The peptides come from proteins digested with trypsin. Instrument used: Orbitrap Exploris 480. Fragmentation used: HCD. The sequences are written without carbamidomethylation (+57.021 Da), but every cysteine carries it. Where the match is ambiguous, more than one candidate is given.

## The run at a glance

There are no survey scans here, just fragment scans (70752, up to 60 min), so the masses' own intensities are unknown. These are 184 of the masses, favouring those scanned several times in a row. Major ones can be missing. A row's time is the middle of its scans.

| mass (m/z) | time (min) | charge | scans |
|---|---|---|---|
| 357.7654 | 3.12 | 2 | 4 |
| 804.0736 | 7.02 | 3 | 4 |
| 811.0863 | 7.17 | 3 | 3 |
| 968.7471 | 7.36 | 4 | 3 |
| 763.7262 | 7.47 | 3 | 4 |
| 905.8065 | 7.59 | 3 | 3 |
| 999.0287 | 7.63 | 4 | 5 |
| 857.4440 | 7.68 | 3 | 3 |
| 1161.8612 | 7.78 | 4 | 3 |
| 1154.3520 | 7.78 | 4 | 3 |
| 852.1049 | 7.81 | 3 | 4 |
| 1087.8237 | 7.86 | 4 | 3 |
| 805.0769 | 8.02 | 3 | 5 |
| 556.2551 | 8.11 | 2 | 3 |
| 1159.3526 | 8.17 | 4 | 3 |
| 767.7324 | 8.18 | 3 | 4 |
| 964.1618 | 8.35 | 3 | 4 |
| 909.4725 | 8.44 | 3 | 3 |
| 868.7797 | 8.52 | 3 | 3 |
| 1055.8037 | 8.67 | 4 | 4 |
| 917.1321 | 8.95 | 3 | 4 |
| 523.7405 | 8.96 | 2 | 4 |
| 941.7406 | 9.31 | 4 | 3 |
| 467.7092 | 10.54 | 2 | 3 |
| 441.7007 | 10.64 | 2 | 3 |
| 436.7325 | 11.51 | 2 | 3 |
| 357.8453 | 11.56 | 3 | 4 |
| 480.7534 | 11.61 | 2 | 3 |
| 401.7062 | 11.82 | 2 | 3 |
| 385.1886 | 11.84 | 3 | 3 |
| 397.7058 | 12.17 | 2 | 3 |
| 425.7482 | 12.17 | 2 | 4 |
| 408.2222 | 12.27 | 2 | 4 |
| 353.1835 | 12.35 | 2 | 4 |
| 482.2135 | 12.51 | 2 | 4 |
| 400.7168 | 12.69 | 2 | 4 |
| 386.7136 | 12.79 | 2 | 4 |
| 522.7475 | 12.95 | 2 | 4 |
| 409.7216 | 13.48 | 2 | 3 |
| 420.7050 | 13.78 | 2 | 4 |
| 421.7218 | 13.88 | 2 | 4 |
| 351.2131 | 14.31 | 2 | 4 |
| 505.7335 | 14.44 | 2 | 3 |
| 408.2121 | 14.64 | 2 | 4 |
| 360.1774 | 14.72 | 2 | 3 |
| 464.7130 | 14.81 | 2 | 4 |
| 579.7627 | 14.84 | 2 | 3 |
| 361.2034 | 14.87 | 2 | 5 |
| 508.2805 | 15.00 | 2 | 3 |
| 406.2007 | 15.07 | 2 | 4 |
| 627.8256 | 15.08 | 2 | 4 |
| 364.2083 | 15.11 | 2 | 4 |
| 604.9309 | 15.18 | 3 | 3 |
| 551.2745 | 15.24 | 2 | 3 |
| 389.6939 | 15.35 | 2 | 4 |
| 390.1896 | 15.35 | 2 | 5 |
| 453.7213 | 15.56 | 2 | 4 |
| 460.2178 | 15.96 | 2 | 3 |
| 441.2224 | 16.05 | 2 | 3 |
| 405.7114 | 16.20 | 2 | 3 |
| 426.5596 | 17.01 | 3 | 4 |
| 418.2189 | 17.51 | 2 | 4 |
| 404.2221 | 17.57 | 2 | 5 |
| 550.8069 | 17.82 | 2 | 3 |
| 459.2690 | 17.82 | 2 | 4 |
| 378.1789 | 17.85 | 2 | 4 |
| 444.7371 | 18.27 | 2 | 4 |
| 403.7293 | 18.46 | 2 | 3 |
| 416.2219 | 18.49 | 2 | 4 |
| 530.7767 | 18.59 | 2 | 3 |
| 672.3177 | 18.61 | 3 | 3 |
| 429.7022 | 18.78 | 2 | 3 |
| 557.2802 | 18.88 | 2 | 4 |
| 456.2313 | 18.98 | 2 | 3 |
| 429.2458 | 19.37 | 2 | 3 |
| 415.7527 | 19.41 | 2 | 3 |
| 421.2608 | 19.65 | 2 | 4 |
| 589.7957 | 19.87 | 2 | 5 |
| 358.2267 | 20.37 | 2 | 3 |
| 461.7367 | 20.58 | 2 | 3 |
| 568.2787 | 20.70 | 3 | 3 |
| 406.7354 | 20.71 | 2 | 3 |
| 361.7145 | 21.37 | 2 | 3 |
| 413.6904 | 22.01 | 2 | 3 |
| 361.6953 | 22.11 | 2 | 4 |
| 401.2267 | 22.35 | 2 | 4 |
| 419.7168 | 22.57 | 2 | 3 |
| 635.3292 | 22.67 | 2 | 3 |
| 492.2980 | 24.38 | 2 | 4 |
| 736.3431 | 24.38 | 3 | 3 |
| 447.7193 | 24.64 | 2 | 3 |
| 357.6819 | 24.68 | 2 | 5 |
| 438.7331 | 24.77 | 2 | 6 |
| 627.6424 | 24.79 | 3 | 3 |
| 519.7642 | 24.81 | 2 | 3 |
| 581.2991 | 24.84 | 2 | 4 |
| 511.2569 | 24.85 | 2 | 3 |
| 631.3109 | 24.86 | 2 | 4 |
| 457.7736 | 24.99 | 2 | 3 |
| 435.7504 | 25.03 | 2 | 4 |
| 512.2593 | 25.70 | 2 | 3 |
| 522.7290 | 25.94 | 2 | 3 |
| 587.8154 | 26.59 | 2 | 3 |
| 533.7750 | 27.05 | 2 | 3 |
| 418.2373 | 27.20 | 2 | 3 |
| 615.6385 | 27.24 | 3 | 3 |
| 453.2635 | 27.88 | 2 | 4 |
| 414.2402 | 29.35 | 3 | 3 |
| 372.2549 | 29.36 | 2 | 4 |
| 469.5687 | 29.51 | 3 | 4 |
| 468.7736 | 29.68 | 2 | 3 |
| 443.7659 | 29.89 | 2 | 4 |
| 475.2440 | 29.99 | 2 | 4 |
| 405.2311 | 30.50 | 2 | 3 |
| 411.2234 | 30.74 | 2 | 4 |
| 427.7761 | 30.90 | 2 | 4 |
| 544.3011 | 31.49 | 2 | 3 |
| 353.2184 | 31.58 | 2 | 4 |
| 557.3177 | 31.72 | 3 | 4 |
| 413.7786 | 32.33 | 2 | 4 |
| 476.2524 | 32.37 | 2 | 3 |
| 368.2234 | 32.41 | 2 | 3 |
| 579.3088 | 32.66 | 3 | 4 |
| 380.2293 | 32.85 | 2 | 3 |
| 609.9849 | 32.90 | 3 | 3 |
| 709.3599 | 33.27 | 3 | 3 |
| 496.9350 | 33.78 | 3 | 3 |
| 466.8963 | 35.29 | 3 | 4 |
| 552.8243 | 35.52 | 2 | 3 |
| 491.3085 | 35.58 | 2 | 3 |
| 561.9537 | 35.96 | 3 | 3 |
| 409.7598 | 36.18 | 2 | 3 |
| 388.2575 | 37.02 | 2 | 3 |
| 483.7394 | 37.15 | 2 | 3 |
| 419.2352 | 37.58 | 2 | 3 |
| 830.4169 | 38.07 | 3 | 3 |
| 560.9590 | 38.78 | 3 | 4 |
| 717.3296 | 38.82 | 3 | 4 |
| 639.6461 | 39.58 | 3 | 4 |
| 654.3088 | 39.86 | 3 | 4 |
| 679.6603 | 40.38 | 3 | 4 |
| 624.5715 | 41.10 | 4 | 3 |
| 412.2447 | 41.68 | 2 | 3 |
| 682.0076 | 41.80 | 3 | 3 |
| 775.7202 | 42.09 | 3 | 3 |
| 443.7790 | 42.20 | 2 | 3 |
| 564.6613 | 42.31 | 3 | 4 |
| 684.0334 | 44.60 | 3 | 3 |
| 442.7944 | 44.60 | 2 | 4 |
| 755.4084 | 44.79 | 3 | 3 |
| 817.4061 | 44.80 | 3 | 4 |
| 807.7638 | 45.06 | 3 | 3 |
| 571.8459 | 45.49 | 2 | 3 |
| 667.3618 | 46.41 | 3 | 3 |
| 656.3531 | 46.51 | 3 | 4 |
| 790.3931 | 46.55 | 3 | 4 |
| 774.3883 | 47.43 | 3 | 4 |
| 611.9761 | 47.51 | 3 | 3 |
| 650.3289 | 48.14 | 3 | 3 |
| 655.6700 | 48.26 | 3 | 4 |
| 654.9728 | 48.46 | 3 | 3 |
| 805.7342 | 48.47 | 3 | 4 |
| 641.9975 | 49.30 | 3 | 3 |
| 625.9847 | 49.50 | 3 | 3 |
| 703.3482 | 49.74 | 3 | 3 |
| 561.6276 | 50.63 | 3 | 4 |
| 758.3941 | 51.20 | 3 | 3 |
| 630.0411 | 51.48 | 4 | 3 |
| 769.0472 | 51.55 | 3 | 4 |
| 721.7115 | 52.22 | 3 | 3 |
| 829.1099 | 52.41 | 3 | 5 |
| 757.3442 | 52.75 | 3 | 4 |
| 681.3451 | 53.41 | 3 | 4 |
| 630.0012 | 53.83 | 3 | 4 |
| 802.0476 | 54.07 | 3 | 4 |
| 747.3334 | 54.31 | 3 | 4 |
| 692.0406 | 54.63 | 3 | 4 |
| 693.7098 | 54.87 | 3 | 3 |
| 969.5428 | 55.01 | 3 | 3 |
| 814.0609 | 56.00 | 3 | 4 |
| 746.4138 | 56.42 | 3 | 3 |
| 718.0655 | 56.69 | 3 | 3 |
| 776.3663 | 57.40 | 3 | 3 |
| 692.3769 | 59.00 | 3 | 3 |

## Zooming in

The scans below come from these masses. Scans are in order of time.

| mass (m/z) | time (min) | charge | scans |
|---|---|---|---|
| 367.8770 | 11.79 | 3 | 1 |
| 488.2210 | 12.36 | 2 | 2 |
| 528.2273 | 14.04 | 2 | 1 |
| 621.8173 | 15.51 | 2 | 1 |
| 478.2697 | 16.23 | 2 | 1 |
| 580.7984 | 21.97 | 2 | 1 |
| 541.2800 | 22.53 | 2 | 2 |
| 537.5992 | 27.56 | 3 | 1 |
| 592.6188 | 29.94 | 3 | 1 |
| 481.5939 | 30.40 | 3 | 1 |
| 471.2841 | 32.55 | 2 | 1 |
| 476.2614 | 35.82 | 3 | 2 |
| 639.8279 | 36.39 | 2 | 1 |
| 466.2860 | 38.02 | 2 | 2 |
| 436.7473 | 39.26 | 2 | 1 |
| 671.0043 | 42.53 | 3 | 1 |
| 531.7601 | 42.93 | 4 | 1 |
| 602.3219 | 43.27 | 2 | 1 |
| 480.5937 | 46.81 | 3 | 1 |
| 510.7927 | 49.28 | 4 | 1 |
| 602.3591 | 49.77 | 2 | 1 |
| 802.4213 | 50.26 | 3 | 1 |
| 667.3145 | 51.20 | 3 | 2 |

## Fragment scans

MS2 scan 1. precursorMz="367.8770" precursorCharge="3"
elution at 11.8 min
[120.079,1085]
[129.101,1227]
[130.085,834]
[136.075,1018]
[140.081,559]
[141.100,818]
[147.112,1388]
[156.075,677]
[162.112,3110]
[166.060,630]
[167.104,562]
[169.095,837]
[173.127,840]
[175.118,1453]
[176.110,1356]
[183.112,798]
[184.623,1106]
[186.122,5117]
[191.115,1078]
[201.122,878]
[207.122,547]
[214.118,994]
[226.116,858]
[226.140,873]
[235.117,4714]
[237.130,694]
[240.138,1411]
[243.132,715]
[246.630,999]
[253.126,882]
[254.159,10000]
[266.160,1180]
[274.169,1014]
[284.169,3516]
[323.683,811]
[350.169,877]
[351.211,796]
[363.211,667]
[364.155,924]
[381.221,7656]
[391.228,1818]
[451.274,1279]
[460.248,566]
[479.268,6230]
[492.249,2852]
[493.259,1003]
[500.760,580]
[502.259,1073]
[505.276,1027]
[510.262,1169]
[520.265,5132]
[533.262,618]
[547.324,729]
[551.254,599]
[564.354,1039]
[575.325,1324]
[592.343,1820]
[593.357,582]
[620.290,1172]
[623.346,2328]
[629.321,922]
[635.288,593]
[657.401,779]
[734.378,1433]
ID: RPPQIEPHK, probability 0.99
Peak annotations: {"y1-H2O": 129.101, "y1-NH3": 130.085, "y1": 147.112, "b3-H2O++": 167.104, "b3++": 176.110, "y3++": 191.115, "internal-PH-CO": 207.122, "internal-PQ": 226.116, "internal-PH": 235.117, "b2-NH3": 237.130, "b4++": 240.138, "internal-IE": 243.132, "y4-H2O++": 246.630, "b2": 254.159, "y2-H2O": 266.160, "y2": 284.169, "b3": 351.211, "y3-H2O": 363.211, "y3": 381.221, "a4": 451.274, "b4": 479.268, "y4-H2O": 492.249, "y4": 510.262, "b5-NH3": 575.325, "y5": 623.346, "y6-NH3": 734.378}

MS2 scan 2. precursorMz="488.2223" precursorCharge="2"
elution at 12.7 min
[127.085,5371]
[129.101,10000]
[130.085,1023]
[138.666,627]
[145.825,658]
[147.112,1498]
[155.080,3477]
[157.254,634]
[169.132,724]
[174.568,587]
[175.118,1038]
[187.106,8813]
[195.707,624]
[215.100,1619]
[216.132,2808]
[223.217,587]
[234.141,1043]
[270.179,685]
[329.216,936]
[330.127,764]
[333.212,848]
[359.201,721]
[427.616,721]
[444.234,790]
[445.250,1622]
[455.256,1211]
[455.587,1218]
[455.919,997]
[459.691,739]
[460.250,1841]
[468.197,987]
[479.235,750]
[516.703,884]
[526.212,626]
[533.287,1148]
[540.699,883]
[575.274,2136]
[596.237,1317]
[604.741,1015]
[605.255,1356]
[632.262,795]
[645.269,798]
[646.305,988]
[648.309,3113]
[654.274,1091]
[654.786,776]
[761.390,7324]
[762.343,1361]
ID: DVDADTPSR, probability 0.90
Peak annotations: {"y1": 175.118, "a2": 187.106, "b2": 215.100, "b3": 330.127, "y3": 359.201, "y4": 460.250, "y5": 575.274, "y6": 646.305}

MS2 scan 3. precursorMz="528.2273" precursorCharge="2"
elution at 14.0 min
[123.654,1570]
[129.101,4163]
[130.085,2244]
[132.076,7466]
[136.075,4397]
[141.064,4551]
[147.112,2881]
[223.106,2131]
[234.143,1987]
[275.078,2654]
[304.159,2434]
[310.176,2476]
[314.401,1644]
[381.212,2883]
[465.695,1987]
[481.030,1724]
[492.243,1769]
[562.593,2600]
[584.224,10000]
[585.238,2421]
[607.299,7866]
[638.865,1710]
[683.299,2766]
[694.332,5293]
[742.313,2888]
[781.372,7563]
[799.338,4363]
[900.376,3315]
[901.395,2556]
ID: NCSSPEFSK, probability 0.99
Peak annotations: {"y1-H2O": 129.101, "y1-NH3": 130.085, "y1": 147.112, "y2": 234.143, "b2": 275.078, "y5++": 304.159, "y3": 381.212, "y4-H2O": 492.243, "y5": 607.299, "y6": 694.332, "y7": 781.372}

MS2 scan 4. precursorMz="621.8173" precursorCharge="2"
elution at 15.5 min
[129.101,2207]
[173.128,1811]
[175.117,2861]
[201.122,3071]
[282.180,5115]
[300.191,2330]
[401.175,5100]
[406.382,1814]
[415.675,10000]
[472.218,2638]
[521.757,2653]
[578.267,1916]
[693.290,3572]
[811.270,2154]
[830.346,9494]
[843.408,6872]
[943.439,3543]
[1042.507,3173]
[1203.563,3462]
ID: VTVIHDACATR, probability 0.99
Peak annotations: {"a2": 173.128, "y1": 175.117, "b2": 201.122, "b3-H2O": 282.180, "b3": 300.191, "y7++": 415.675, "y8++": 472.218, "y9++": 521.757, "y5": 578.267, "y6": 693.290, "y7": 830.346, "y8": 943.439, "y9": 1042.507}

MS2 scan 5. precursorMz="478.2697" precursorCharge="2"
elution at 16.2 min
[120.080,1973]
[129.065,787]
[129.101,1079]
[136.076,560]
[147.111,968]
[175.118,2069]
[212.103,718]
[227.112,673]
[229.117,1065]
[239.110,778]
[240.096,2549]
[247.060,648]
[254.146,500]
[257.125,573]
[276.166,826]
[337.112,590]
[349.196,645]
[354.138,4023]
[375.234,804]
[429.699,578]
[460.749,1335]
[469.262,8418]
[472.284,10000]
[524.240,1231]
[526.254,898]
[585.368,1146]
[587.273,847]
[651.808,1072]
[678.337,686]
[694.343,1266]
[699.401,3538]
ID: QQNLPVTR, probability 0.99
Peak annotations: {"y1": 175.118, "b2-H2O": 239.110, "b2-NH3": 240.096, "b2": 257.125, "y2": 276.166, "b3-NH3": 354.138, "y3": 375.234, "parent-H2O++": 469.262, "y4": 472.284, "y5": 585.368, "y6": 699.401}

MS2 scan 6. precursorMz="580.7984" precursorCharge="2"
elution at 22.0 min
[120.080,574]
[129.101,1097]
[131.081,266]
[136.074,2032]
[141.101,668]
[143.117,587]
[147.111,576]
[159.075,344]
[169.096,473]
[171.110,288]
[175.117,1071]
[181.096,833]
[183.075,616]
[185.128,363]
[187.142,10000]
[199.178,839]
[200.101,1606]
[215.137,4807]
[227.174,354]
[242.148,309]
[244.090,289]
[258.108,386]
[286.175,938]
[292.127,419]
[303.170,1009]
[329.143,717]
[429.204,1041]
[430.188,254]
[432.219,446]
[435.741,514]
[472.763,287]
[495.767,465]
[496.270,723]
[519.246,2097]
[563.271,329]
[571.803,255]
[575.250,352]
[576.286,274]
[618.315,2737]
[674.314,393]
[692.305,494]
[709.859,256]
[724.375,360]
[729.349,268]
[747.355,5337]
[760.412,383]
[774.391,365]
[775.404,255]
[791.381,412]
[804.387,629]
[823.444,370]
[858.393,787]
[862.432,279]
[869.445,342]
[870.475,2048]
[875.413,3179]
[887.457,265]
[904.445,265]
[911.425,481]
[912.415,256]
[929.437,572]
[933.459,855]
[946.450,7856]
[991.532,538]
ID: TLAQEVSEQR, probability 0.99
Peak annotations: {"y1": 175.117, "internal-LA": 185.128, "a2": 187.142, "internal-AQ": 200.101, "b2": 215.137, "internal-QE": 258.108, "b3": 286.175, "internal-AQE": 329.143, "y7-H2O++": 429.204, "y3": 432.219, "y4": 519.246, "y5": 618.315, "y6-H2O": 729.349, "y6": 747.355, "y7-NH3": 858.393, "y7": 875.413, "y8": 946.450}

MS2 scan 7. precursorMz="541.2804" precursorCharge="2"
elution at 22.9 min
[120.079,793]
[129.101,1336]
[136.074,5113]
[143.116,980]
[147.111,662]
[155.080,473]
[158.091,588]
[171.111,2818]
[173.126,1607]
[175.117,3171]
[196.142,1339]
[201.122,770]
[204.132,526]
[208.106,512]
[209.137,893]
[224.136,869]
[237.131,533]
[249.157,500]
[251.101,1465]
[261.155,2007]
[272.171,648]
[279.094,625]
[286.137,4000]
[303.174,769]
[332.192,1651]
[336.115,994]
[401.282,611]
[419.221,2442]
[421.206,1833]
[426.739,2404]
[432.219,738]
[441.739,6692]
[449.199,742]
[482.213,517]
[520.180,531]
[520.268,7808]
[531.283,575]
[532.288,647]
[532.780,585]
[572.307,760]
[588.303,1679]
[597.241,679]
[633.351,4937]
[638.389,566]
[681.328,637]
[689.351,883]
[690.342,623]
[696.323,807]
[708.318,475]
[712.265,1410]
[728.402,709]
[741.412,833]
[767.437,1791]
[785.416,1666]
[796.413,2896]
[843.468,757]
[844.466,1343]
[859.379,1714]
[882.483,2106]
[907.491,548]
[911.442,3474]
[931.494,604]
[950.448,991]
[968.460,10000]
ID: IGDYITSAGGK, probability 0.99
Peak annotations: {"y1-H2O": 129.101, "imm Y": 136.074, "a2": 143.116, "y1": 147.111, "b2": 171.111, "y2": 204.132, "internal-DY-CO": 251.101, "y3": 261.155, "internal-DY": 279.094, "b3": 286.137, "y4": 332.192, "internal-GDY": 336.115, "y5": 419.221, "a4": 421.206, "b4": 449.199, "y6": 520.268, "y7": 633.351, "y8": 796.413, "y9": 911.442, "y10-H2O": 950.448, "y10": 968.460}

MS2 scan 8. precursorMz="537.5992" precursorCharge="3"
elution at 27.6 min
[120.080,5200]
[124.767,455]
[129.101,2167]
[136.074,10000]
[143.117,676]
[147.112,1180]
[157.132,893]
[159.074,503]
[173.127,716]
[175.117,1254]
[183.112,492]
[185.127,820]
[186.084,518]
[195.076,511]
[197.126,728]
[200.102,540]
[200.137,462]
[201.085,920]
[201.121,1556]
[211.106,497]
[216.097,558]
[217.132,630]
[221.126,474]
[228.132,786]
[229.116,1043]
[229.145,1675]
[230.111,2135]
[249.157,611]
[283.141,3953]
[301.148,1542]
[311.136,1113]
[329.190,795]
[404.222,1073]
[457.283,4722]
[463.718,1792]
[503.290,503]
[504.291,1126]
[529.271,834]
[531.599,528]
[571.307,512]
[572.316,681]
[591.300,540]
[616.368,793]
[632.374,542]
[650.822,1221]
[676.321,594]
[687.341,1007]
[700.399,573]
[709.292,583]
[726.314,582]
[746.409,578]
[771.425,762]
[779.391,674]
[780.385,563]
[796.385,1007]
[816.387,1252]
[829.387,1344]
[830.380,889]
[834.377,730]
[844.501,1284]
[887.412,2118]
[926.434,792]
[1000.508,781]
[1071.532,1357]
ID: YFTQALAEDDPGRK, probability 0.99
Peak annotations: {"imm F": 120.080, "y1-H2O": 129.101, "imm Y": 136.074, "y1": 147.112, "internal-AL-CO": 157.132, "internal-AL": 185.127, "internal-QA": 200.102, "internal-AE": 201.085, "y4++": 229.145, "internal-TQ": 230.111, "a2": 283.141, "internal-TQA": 301.148, "b2": 311.136, "y4": 457.283, "y5": 572.316, "y11-H2O++": 591.300, "y12++": 650.822, "y6": 687.341, "y8": 887.412, "y10": 1071.532}

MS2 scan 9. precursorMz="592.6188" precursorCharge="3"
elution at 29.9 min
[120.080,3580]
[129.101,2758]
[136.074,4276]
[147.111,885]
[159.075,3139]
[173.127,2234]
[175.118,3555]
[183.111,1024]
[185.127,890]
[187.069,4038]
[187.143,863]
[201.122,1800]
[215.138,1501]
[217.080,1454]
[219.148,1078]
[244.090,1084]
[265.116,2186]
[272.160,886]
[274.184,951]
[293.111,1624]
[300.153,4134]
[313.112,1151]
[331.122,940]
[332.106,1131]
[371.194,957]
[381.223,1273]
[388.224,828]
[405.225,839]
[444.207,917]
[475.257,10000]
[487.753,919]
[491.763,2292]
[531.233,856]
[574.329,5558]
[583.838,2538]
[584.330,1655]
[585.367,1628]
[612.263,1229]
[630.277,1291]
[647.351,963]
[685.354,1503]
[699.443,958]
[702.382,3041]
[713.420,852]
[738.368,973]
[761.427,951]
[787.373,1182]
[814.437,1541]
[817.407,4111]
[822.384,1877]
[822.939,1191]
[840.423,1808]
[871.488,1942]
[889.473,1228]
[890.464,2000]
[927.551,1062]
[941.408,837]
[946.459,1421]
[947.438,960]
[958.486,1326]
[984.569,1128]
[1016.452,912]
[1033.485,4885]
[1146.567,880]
ID: DAIADSGLSEDQVSNVR, probability 0.99
Peak annotations: {"a2": 159.075, "internal-LS-CO": 173.127, "y1": 175.118, "internal-LS-H2O": 183.111, "internal-AI": 185.127, "b2": 187.069, "internal-LS": 201.122, "internal-SE": 217.080, "internal-DQ": 244.090, "a3": 272.160, "y2": 274.184, "b3": 300.153, "internal-ADSG": 331.122, "internal-SED": 332.106, "b4": 371.194, "y3": 388.224, "y4": 475.257, "y5": 574.329, "b7-H2O": 612.263, "b7": 630.277, "y6-NH3": 685.354, "y6": 702.382, "y7": 817.407, "y16-NH3++": 822.384, "b10-H2O": 941.408, "y8": 946.459, "y9-NH3": 1016.452, "y9": 1033.485, "y10": 1146.567}

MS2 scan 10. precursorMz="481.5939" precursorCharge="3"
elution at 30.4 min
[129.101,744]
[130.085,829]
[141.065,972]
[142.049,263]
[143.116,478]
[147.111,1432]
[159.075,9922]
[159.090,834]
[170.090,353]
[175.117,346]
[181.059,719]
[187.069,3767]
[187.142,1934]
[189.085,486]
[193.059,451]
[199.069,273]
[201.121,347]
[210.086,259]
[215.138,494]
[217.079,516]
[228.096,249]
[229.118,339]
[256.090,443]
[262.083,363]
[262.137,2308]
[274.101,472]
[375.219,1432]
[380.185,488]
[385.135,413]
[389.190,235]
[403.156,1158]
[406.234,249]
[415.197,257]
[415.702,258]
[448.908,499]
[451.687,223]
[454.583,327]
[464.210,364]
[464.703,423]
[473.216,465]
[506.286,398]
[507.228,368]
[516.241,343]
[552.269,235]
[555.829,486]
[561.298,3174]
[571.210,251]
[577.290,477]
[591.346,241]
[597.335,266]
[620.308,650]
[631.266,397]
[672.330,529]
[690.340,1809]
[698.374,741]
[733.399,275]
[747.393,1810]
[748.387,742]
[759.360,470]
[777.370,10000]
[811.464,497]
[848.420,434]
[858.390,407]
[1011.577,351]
ID: NM[+15.9949]AVSLITHEAIK, probability 0.90
Peak annotations: {"y1-H2O": 129.101, "y1-NH3": 130.085, "y1": 147.111, "b2": 262.083, "y7++": 406.234, "y9++": 506.286, "y10++": 555.829, "y11++": 591.346, "y5": 597.335, "y6": 698.374, "y7": 811.464, "y9": 1011.577}
Apparently also in the isolation window: DASEWLDK, charge 2, m/z 482.22; its peaks: b2 187.069, y2 262.137, b3 274.101, y3 375.219, y4 561.298, y5 690.340, y6 777.370

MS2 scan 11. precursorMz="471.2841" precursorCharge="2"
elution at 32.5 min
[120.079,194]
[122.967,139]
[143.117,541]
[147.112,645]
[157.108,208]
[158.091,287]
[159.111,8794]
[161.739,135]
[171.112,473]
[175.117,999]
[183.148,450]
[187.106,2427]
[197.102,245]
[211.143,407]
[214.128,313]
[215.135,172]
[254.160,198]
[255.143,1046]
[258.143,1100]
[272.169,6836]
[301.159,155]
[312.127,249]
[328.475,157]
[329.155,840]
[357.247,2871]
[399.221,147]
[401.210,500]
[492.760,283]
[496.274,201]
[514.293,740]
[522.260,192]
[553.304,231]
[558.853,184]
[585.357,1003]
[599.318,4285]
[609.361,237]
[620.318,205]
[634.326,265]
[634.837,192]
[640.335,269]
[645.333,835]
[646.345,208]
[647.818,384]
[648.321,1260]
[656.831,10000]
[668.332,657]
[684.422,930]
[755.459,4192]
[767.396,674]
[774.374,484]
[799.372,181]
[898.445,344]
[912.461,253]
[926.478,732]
ID: SVAVLDPLK, probability 0.90
Peak annotations: {"y1": 147.112, "a2": 159.111, "b2": 187.106, "b3": 258.143, "y3": 357.247, "internal-AVLD": 399.221, "y5": 585.357, "y6": 684.422, "y7": 755.459}

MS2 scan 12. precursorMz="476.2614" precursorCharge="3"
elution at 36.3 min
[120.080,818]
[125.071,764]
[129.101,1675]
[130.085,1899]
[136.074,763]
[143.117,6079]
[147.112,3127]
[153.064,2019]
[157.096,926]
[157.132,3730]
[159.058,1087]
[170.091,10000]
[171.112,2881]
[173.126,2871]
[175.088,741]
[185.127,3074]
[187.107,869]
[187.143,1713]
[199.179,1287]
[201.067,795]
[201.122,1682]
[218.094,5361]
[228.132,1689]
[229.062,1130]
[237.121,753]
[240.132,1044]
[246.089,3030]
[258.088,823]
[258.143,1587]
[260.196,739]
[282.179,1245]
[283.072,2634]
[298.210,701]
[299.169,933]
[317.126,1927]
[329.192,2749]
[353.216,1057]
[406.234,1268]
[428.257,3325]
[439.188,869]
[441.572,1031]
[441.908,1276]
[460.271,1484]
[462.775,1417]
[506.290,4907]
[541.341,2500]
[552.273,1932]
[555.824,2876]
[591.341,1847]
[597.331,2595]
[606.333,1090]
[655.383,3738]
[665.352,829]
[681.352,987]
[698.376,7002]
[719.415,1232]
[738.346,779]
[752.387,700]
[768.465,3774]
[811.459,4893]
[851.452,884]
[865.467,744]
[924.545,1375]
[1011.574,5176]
Compared with scan 10, this peptide measures about 16.00 Da lighter. Shared peaks include that scan's y5, y6, y7, y7++, y9, y9++, y10++ and y11++. Shifted by that mass: that scan's b2 to 246.089.
ID: NMAVSLITHEAIK, probability 0.99
Peak annotations: {"y1-H2O": 129.101, "y1-NH3": 130.085, "y1": 147.112, "a2": 218.094, "b2-NH3": 229.062, "internal-AVS-H2O": 240.132, "b2": 246.089, "internal-AVS": 258.143, "y2": 260.196, "y5++": 299.169, "b3": 317.126, "y7++": 406.234, "internal-THEA": 439.188, "y4": 460.271, "y8++": 462.775, "y9++": 506.290, "y10++": 555.824, "y11++": 591.341, "y5": 597.331, "y6-NH3": 681.352, "y6": 698.376, "y7": 811.459, "y8": 924.545, "y9": 1011.574}

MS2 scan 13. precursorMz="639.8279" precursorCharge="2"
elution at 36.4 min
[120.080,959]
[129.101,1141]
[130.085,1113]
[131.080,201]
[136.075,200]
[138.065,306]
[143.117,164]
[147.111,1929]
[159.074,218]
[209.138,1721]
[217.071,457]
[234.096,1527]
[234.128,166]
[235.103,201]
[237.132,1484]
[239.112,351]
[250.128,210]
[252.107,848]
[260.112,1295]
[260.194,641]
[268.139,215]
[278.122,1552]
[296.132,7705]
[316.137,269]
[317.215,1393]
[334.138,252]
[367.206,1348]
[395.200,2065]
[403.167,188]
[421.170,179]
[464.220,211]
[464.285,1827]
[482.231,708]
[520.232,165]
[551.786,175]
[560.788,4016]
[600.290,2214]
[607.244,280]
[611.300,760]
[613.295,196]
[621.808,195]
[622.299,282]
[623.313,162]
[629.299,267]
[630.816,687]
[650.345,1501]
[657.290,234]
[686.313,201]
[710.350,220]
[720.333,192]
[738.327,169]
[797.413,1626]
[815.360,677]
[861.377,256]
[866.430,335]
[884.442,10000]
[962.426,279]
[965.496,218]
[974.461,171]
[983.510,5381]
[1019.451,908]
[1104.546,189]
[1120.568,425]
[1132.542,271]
ID: GTHVSFGEFGLK, probability 0.99
Peak annotations: {"imm F": 120.080, "y1-H2O": 129.101, "y1-NH3": 130.085, "a2": 131.080, "y1": 147.111, "b2": 159.074, "internal-HV-CO": 209.138, "internal-HV": 237.132, "internal-TH": 239.112, "y2": 260.194, "a3": 268.139, "b3-H2O": 278.122, "b3": 296.132, "y3": 317.215, "internal-FGE": 334.138, "a4": 367.206, "b4": 395.200, "internal-SFGE": 421.170, "b5-H2O": 464.220, "y4": 464.285, "b5": 482.231, "y10-H2O++": 551.786, "y10++": 560.788, "b6": 629.299, "parent-H2O++": 630.816, "y6": 650.345, "b7": 686.313, "y7": 797.413, "b8": 815.360, "y8-H2O": 866.430, "y8": 884.442, "b9": 962.426, "y9-H2O": 965.496, "y9": 983.510, "b10": 1019.451, "y10": 1120.568}

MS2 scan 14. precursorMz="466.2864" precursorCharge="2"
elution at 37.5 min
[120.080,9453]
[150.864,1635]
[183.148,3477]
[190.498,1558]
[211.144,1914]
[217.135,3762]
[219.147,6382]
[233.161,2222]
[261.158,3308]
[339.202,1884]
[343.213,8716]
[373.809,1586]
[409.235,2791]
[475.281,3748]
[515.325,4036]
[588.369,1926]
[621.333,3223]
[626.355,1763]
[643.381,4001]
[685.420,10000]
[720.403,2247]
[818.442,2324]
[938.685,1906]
ID: no peptide assigned

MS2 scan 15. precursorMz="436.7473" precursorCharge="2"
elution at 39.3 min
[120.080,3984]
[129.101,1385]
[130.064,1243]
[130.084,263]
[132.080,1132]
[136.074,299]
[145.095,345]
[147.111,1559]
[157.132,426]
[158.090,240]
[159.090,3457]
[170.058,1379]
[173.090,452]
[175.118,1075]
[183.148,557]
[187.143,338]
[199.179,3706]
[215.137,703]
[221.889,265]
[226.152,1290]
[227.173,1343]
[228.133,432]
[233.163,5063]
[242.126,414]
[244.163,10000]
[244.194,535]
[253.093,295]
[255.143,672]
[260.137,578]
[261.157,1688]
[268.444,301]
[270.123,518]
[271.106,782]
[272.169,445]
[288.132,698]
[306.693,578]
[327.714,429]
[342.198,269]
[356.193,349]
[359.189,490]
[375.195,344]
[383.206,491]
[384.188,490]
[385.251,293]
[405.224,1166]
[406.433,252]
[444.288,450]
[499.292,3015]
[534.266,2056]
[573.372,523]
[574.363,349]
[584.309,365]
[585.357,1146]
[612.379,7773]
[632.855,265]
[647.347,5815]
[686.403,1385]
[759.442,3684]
ID: WTLLDPK, probability 0.95
Peak annotations: {"y1-H2O": 129.101, "y1-NH3": 130.084, "y1": 147.111, "imm W": 159.090, "y2-H2O": 226.152, "y2": 244.163, "a2": 260.137, "b2-H2O": 270.123, "b2": 288.132, "internal-LLD": 342.198, "y3": 359.189, "b3-H2O": 383.206, "y5": 585.357, "y6": 686.403}

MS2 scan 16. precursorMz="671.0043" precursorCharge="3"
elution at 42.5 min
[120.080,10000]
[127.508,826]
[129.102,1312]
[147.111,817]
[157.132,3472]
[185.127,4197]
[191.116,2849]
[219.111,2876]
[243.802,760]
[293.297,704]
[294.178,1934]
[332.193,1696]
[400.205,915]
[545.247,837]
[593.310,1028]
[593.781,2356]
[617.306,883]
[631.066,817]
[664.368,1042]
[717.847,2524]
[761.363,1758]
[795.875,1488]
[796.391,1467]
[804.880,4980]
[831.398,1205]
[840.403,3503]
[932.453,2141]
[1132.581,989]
ID: LAFASSGSGTSIHMAGELFK, probability 0.99
Peak annotations: {"imm F": 120.080, "y1-H2O": 129.102, "y1": 147.111, "a2": 157.132, "b2": 185.127, "internal-AF-CO": 191.116, "internal-AF": 219.111, "y2": 294.178, "b3": 332.193, "y11++": 617.306, "y6": 664.368, "y14++": 717.847, "y15++": 761.363, "y16-H2O++": 795.875, "y16++": 804.880, "y17-H2O++": 831.398, "y17++": 840.403, "y8": 932.453, "y10": 1132.581}

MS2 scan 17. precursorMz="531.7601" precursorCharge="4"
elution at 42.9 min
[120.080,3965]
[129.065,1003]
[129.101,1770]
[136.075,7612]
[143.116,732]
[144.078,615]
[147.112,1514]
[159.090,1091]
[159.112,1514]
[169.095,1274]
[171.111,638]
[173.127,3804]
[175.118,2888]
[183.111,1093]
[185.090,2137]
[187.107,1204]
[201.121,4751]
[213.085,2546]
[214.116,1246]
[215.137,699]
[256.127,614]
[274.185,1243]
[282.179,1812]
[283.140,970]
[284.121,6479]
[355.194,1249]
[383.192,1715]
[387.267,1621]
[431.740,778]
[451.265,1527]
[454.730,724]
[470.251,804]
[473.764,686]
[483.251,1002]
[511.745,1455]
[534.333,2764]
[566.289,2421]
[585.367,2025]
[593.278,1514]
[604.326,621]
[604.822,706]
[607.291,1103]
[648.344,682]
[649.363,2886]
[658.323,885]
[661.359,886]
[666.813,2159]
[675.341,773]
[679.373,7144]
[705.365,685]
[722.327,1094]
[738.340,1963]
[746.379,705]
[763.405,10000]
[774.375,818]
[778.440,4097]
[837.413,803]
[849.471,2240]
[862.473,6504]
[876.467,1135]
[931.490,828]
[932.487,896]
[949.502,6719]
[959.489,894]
ID: AGTVTAYQFYNAVMHSHAR, probability 0.99
Peak annotations: {"imm F": 120.080, "b2": 129.065, "imm Y": 136.075, "y1": 175.118, "y8++": 454.730, "y4": 470.251, "b6-H2O": 483.251, "y9++": 511.745, "y10++": 593.278, "y11++": 666.813, "y12-NH3++": 722.327, "y6": 738.340, "b8-H2O": 774.375, "y7": 837.413}

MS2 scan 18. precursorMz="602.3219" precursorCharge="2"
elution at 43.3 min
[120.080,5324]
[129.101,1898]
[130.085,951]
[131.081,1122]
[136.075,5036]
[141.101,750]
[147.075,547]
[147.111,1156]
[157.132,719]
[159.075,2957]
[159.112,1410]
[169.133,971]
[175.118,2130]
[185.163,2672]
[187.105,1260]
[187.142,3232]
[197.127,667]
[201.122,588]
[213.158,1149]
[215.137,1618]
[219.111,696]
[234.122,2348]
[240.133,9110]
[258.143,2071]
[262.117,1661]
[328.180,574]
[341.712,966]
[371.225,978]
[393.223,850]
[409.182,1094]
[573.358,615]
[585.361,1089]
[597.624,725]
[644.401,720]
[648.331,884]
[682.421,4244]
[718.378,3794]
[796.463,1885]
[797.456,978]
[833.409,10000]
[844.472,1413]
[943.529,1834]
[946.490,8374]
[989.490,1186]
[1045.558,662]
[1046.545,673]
ID: ASVLDDPLFAR, probability 0.99
Peak annotations: {"imm F": 120.080, "a2": 131.081, "b2": 159.075, "internal-SV-CO": 159.112, "y1": 175.118, "internal-VL-CO": 185.163, "internal-SV": 187.105, "internal-VL": 213.158, "internal-FA": 219.111, "b3-H2O": 240.133, "b3": 258.143, "b4": 371.225, "y3": 393.223, "y6": 718.378, "y7": 833.409, "y8": 946.490, "y9": 1045.558}

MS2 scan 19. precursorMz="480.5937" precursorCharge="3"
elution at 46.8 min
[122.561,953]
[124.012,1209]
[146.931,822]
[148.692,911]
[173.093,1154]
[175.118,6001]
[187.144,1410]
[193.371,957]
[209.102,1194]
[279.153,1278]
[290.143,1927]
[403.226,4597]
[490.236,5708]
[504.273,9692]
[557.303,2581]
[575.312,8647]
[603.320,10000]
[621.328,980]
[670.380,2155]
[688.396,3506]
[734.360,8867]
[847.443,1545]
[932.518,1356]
ID: EGLAHLMLATLDR, probability 0.99
Peak annotations: {"internal-AT": 173.093, "y1": 175.118, "internal-AH": 209.102, "y5-H2O++": 279.153, "y2": 290.143, "y3": 403.226, "b5-H2O": 490.236, "y4": 504.273, "y5-H2O": 557.303, "y5": 575.312, "b6-H2O": 603.320, "b6": 621.328, "y6-H2O": 670.380, "y6": 688.396, "b7-H2O": 734.360, "b8-H2O": 847.443, "y8": 932.518}

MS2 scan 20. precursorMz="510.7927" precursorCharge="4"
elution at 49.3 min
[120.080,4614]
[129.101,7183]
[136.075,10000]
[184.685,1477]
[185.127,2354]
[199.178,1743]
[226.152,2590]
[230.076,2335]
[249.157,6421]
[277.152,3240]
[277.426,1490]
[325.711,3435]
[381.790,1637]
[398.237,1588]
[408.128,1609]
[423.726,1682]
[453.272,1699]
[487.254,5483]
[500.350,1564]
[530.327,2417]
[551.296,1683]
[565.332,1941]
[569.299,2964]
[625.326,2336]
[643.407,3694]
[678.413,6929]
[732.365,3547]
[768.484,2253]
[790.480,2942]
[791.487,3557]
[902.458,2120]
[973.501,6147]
ID: LPKPELIYLAGLYHDIGK, probability 0.90
Peak annotations: {"y1-H2O": 129.101, "imm Y": 136.075, "internal-LA": 185.127, "internal-PK": 226.152, "internal-IY-CO": 249.157, "internal-IY": 277.152, "y9++": 487.254, "b5": 565.332, "y5": 569.299, "y11++": 625.326, "b6": 678.413, "y6": 732.365, "b7": 791.487, "y8": 902.458, "y9": 973.501}

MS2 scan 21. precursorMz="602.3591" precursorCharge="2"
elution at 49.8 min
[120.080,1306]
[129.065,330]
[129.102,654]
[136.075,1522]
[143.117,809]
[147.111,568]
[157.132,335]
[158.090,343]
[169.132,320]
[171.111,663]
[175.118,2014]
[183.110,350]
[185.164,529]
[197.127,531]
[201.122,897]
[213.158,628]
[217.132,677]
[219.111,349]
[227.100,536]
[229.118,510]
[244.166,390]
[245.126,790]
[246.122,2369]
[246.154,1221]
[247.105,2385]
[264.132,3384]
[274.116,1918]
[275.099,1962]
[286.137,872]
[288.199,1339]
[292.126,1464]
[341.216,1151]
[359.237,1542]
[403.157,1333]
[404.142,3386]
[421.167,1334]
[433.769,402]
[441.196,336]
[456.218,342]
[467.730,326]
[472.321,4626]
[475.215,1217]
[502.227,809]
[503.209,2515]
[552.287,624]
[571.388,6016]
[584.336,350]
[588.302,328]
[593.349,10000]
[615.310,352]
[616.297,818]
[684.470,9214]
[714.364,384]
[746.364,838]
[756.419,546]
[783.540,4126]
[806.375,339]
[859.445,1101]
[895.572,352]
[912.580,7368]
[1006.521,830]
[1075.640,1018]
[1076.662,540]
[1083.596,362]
ID: QYEVLVLLAR, probability 0.99
Peak annotations: {"imm Y": 136.075, "y1-NH3": 158.090, "y1": 175.118, "internal-VL-CO": 185.164, "internal-EV-CO": 201.122, "internal-VL": 213.158, "internal-EV": 229.118, "y2": 246.154, "a2": 264.132, "b2-H2O": 274.116, "b2-NH3": 275.099, "b2": 292.126, "y3": 359.237, "b3-H2O": 403.157, "b3-NH3": 404.142, "b3": 421.167, "y4": 472.321, "b4-H2O": 502.227, "b4-NH3": 503.209, "y5": 571.388, "parent-H2O++": 593.349, "b5-H2O": 615.310, "b5-NH3": 616.297, "y6": 684.470, "y7": 783.540, "y8": 912.580, "y9": 1075.640}
Apparently also in the isolation window: GLDIPEVDLVIQSSPPK, charge 3, m/z 603.00; its peaks: y1 147.111, b2 171.111, y2 244.166, b3 286.137, y3 341.216, y7 756.419, y10 1083.596

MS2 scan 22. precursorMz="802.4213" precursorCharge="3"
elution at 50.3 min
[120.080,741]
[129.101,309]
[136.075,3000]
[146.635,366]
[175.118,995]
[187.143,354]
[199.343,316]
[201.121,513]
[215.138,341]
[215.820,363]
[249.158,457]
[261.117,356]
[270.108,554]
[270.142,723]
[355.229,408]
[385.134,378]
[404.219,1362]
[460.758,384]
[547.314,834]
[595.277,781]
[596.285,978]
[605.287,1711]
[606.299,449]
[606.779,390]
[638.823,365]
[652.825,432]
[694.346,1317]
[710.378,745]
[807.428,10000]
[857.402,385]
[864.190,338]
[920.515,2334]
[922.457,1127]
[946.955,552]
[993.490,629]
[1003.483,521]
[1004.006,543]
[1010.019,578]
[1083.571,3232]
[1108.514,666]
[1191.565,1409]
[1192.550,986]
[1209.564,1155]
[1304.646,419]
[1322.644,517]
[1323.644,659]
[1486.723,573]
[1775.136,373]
ID: SHQLEVLDADTLYLPYATSLR, probability 0.90
Peak annotations: {"imm Y": 136.075, "y1": 175.118, "internal-TL-CO": 187.143, "internal-SL": 201.121, "internal-TL": 215.138, "b7++": 404.219, "y8++": 460.758, "y5": 547.314, "b5": 595.277, "b11-H2O++": 596.285, "b11++": 605.287, "b12-H2O++": 652.825, "b6": 694.346, "y6": 710.378, "b7": 807.428, "y8": 920.515, "b8": 922.457, "b9": 993.490, "y9": 1083.571, "b10": 1108.514, "b11-H2O": 1191.565, "b11-NH3": 1192.550, "b11": 1209.564, "b12-H2O": 1304.646, "b12": 1322.644, "b12 isotope": 1323.644}

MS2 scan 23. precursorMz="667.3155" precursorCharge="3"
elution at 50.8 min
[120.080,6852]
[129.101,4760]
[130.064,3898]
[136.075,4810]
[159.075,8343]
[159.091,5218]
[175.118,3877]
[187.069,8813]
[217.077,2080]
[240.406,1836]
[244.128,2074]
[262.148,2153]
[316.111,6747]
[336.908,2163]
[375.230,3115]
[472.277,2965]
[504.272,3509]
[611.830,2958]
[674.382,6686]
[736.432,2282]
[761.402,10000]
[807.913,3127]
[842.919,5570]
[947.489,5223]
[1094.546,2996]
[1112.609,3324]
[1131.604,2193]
ID: DAEAFEDKFWSGIELSR, probability 0.99
Peak annotations: {"imm F": 120.080, "a2": 159.075, "imm W": 159.091, "y1": 175.118, "b2": 187.069, "y4-NH3++": 244.128, "y2": 262.148, "b3": 316.111, "y3": 375.230, "y4": 504.272, "y10++": 611.830, "y6": 674.382, "y7": 761.402, "y14++": 842.919, "y8": 947.489, "y9": 1094.546}

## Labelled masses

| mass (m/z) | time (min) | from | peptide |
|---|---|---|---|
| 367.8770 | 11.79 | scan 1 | RPPQIEPHK |
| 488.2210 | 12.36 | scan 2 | DVDADTPSR |
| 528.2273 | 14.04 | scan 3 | NCSSPEFSK |
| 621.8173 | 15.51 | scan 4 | VTVIHDACATR |
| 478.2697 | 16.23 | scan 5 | QQNLPVTR |
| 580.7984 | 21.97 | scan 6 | TLAQEVSEQR |
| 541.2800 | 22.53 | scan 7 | IGDYITSAGGK |
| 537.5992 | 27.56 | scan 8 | YFTQALAEDDPGRK |
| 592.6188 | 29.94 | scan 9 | DAIADSGLSEDQVSNVR |
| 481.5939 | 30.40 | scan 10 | NM[+15.9949]AVSLITHEAIK |
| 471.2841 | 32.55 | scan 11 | SVAVLDPLK |
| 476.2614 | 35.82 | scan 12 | NMAVSLITHEAIK |
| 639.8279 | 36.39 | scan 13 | GTHVSFGEFGLK |
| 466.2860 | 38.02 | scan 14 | unknown |
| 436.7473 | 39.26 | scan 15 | WTLLDPK |
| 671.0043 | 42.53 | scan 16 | LAFASSGSGTSIHMAGELFK |
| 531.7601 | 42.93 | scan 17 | AGTVTAYQFYNAVMHSHAR |
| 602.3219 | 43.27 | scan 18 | ASVLDDPLFAR |
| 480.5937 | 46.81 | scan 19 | EGLAHLMLATLDR |
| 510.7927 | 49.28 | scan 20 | LPKPELIYLAGLYHDIGK |
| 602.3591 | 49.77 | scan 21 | QYEVLVLLAR |
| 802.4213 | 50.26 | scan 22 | SHQLEVLDADTLYLPYATSLR |
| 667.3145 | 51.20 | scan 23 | DAEAFEDKFWSGIELSR |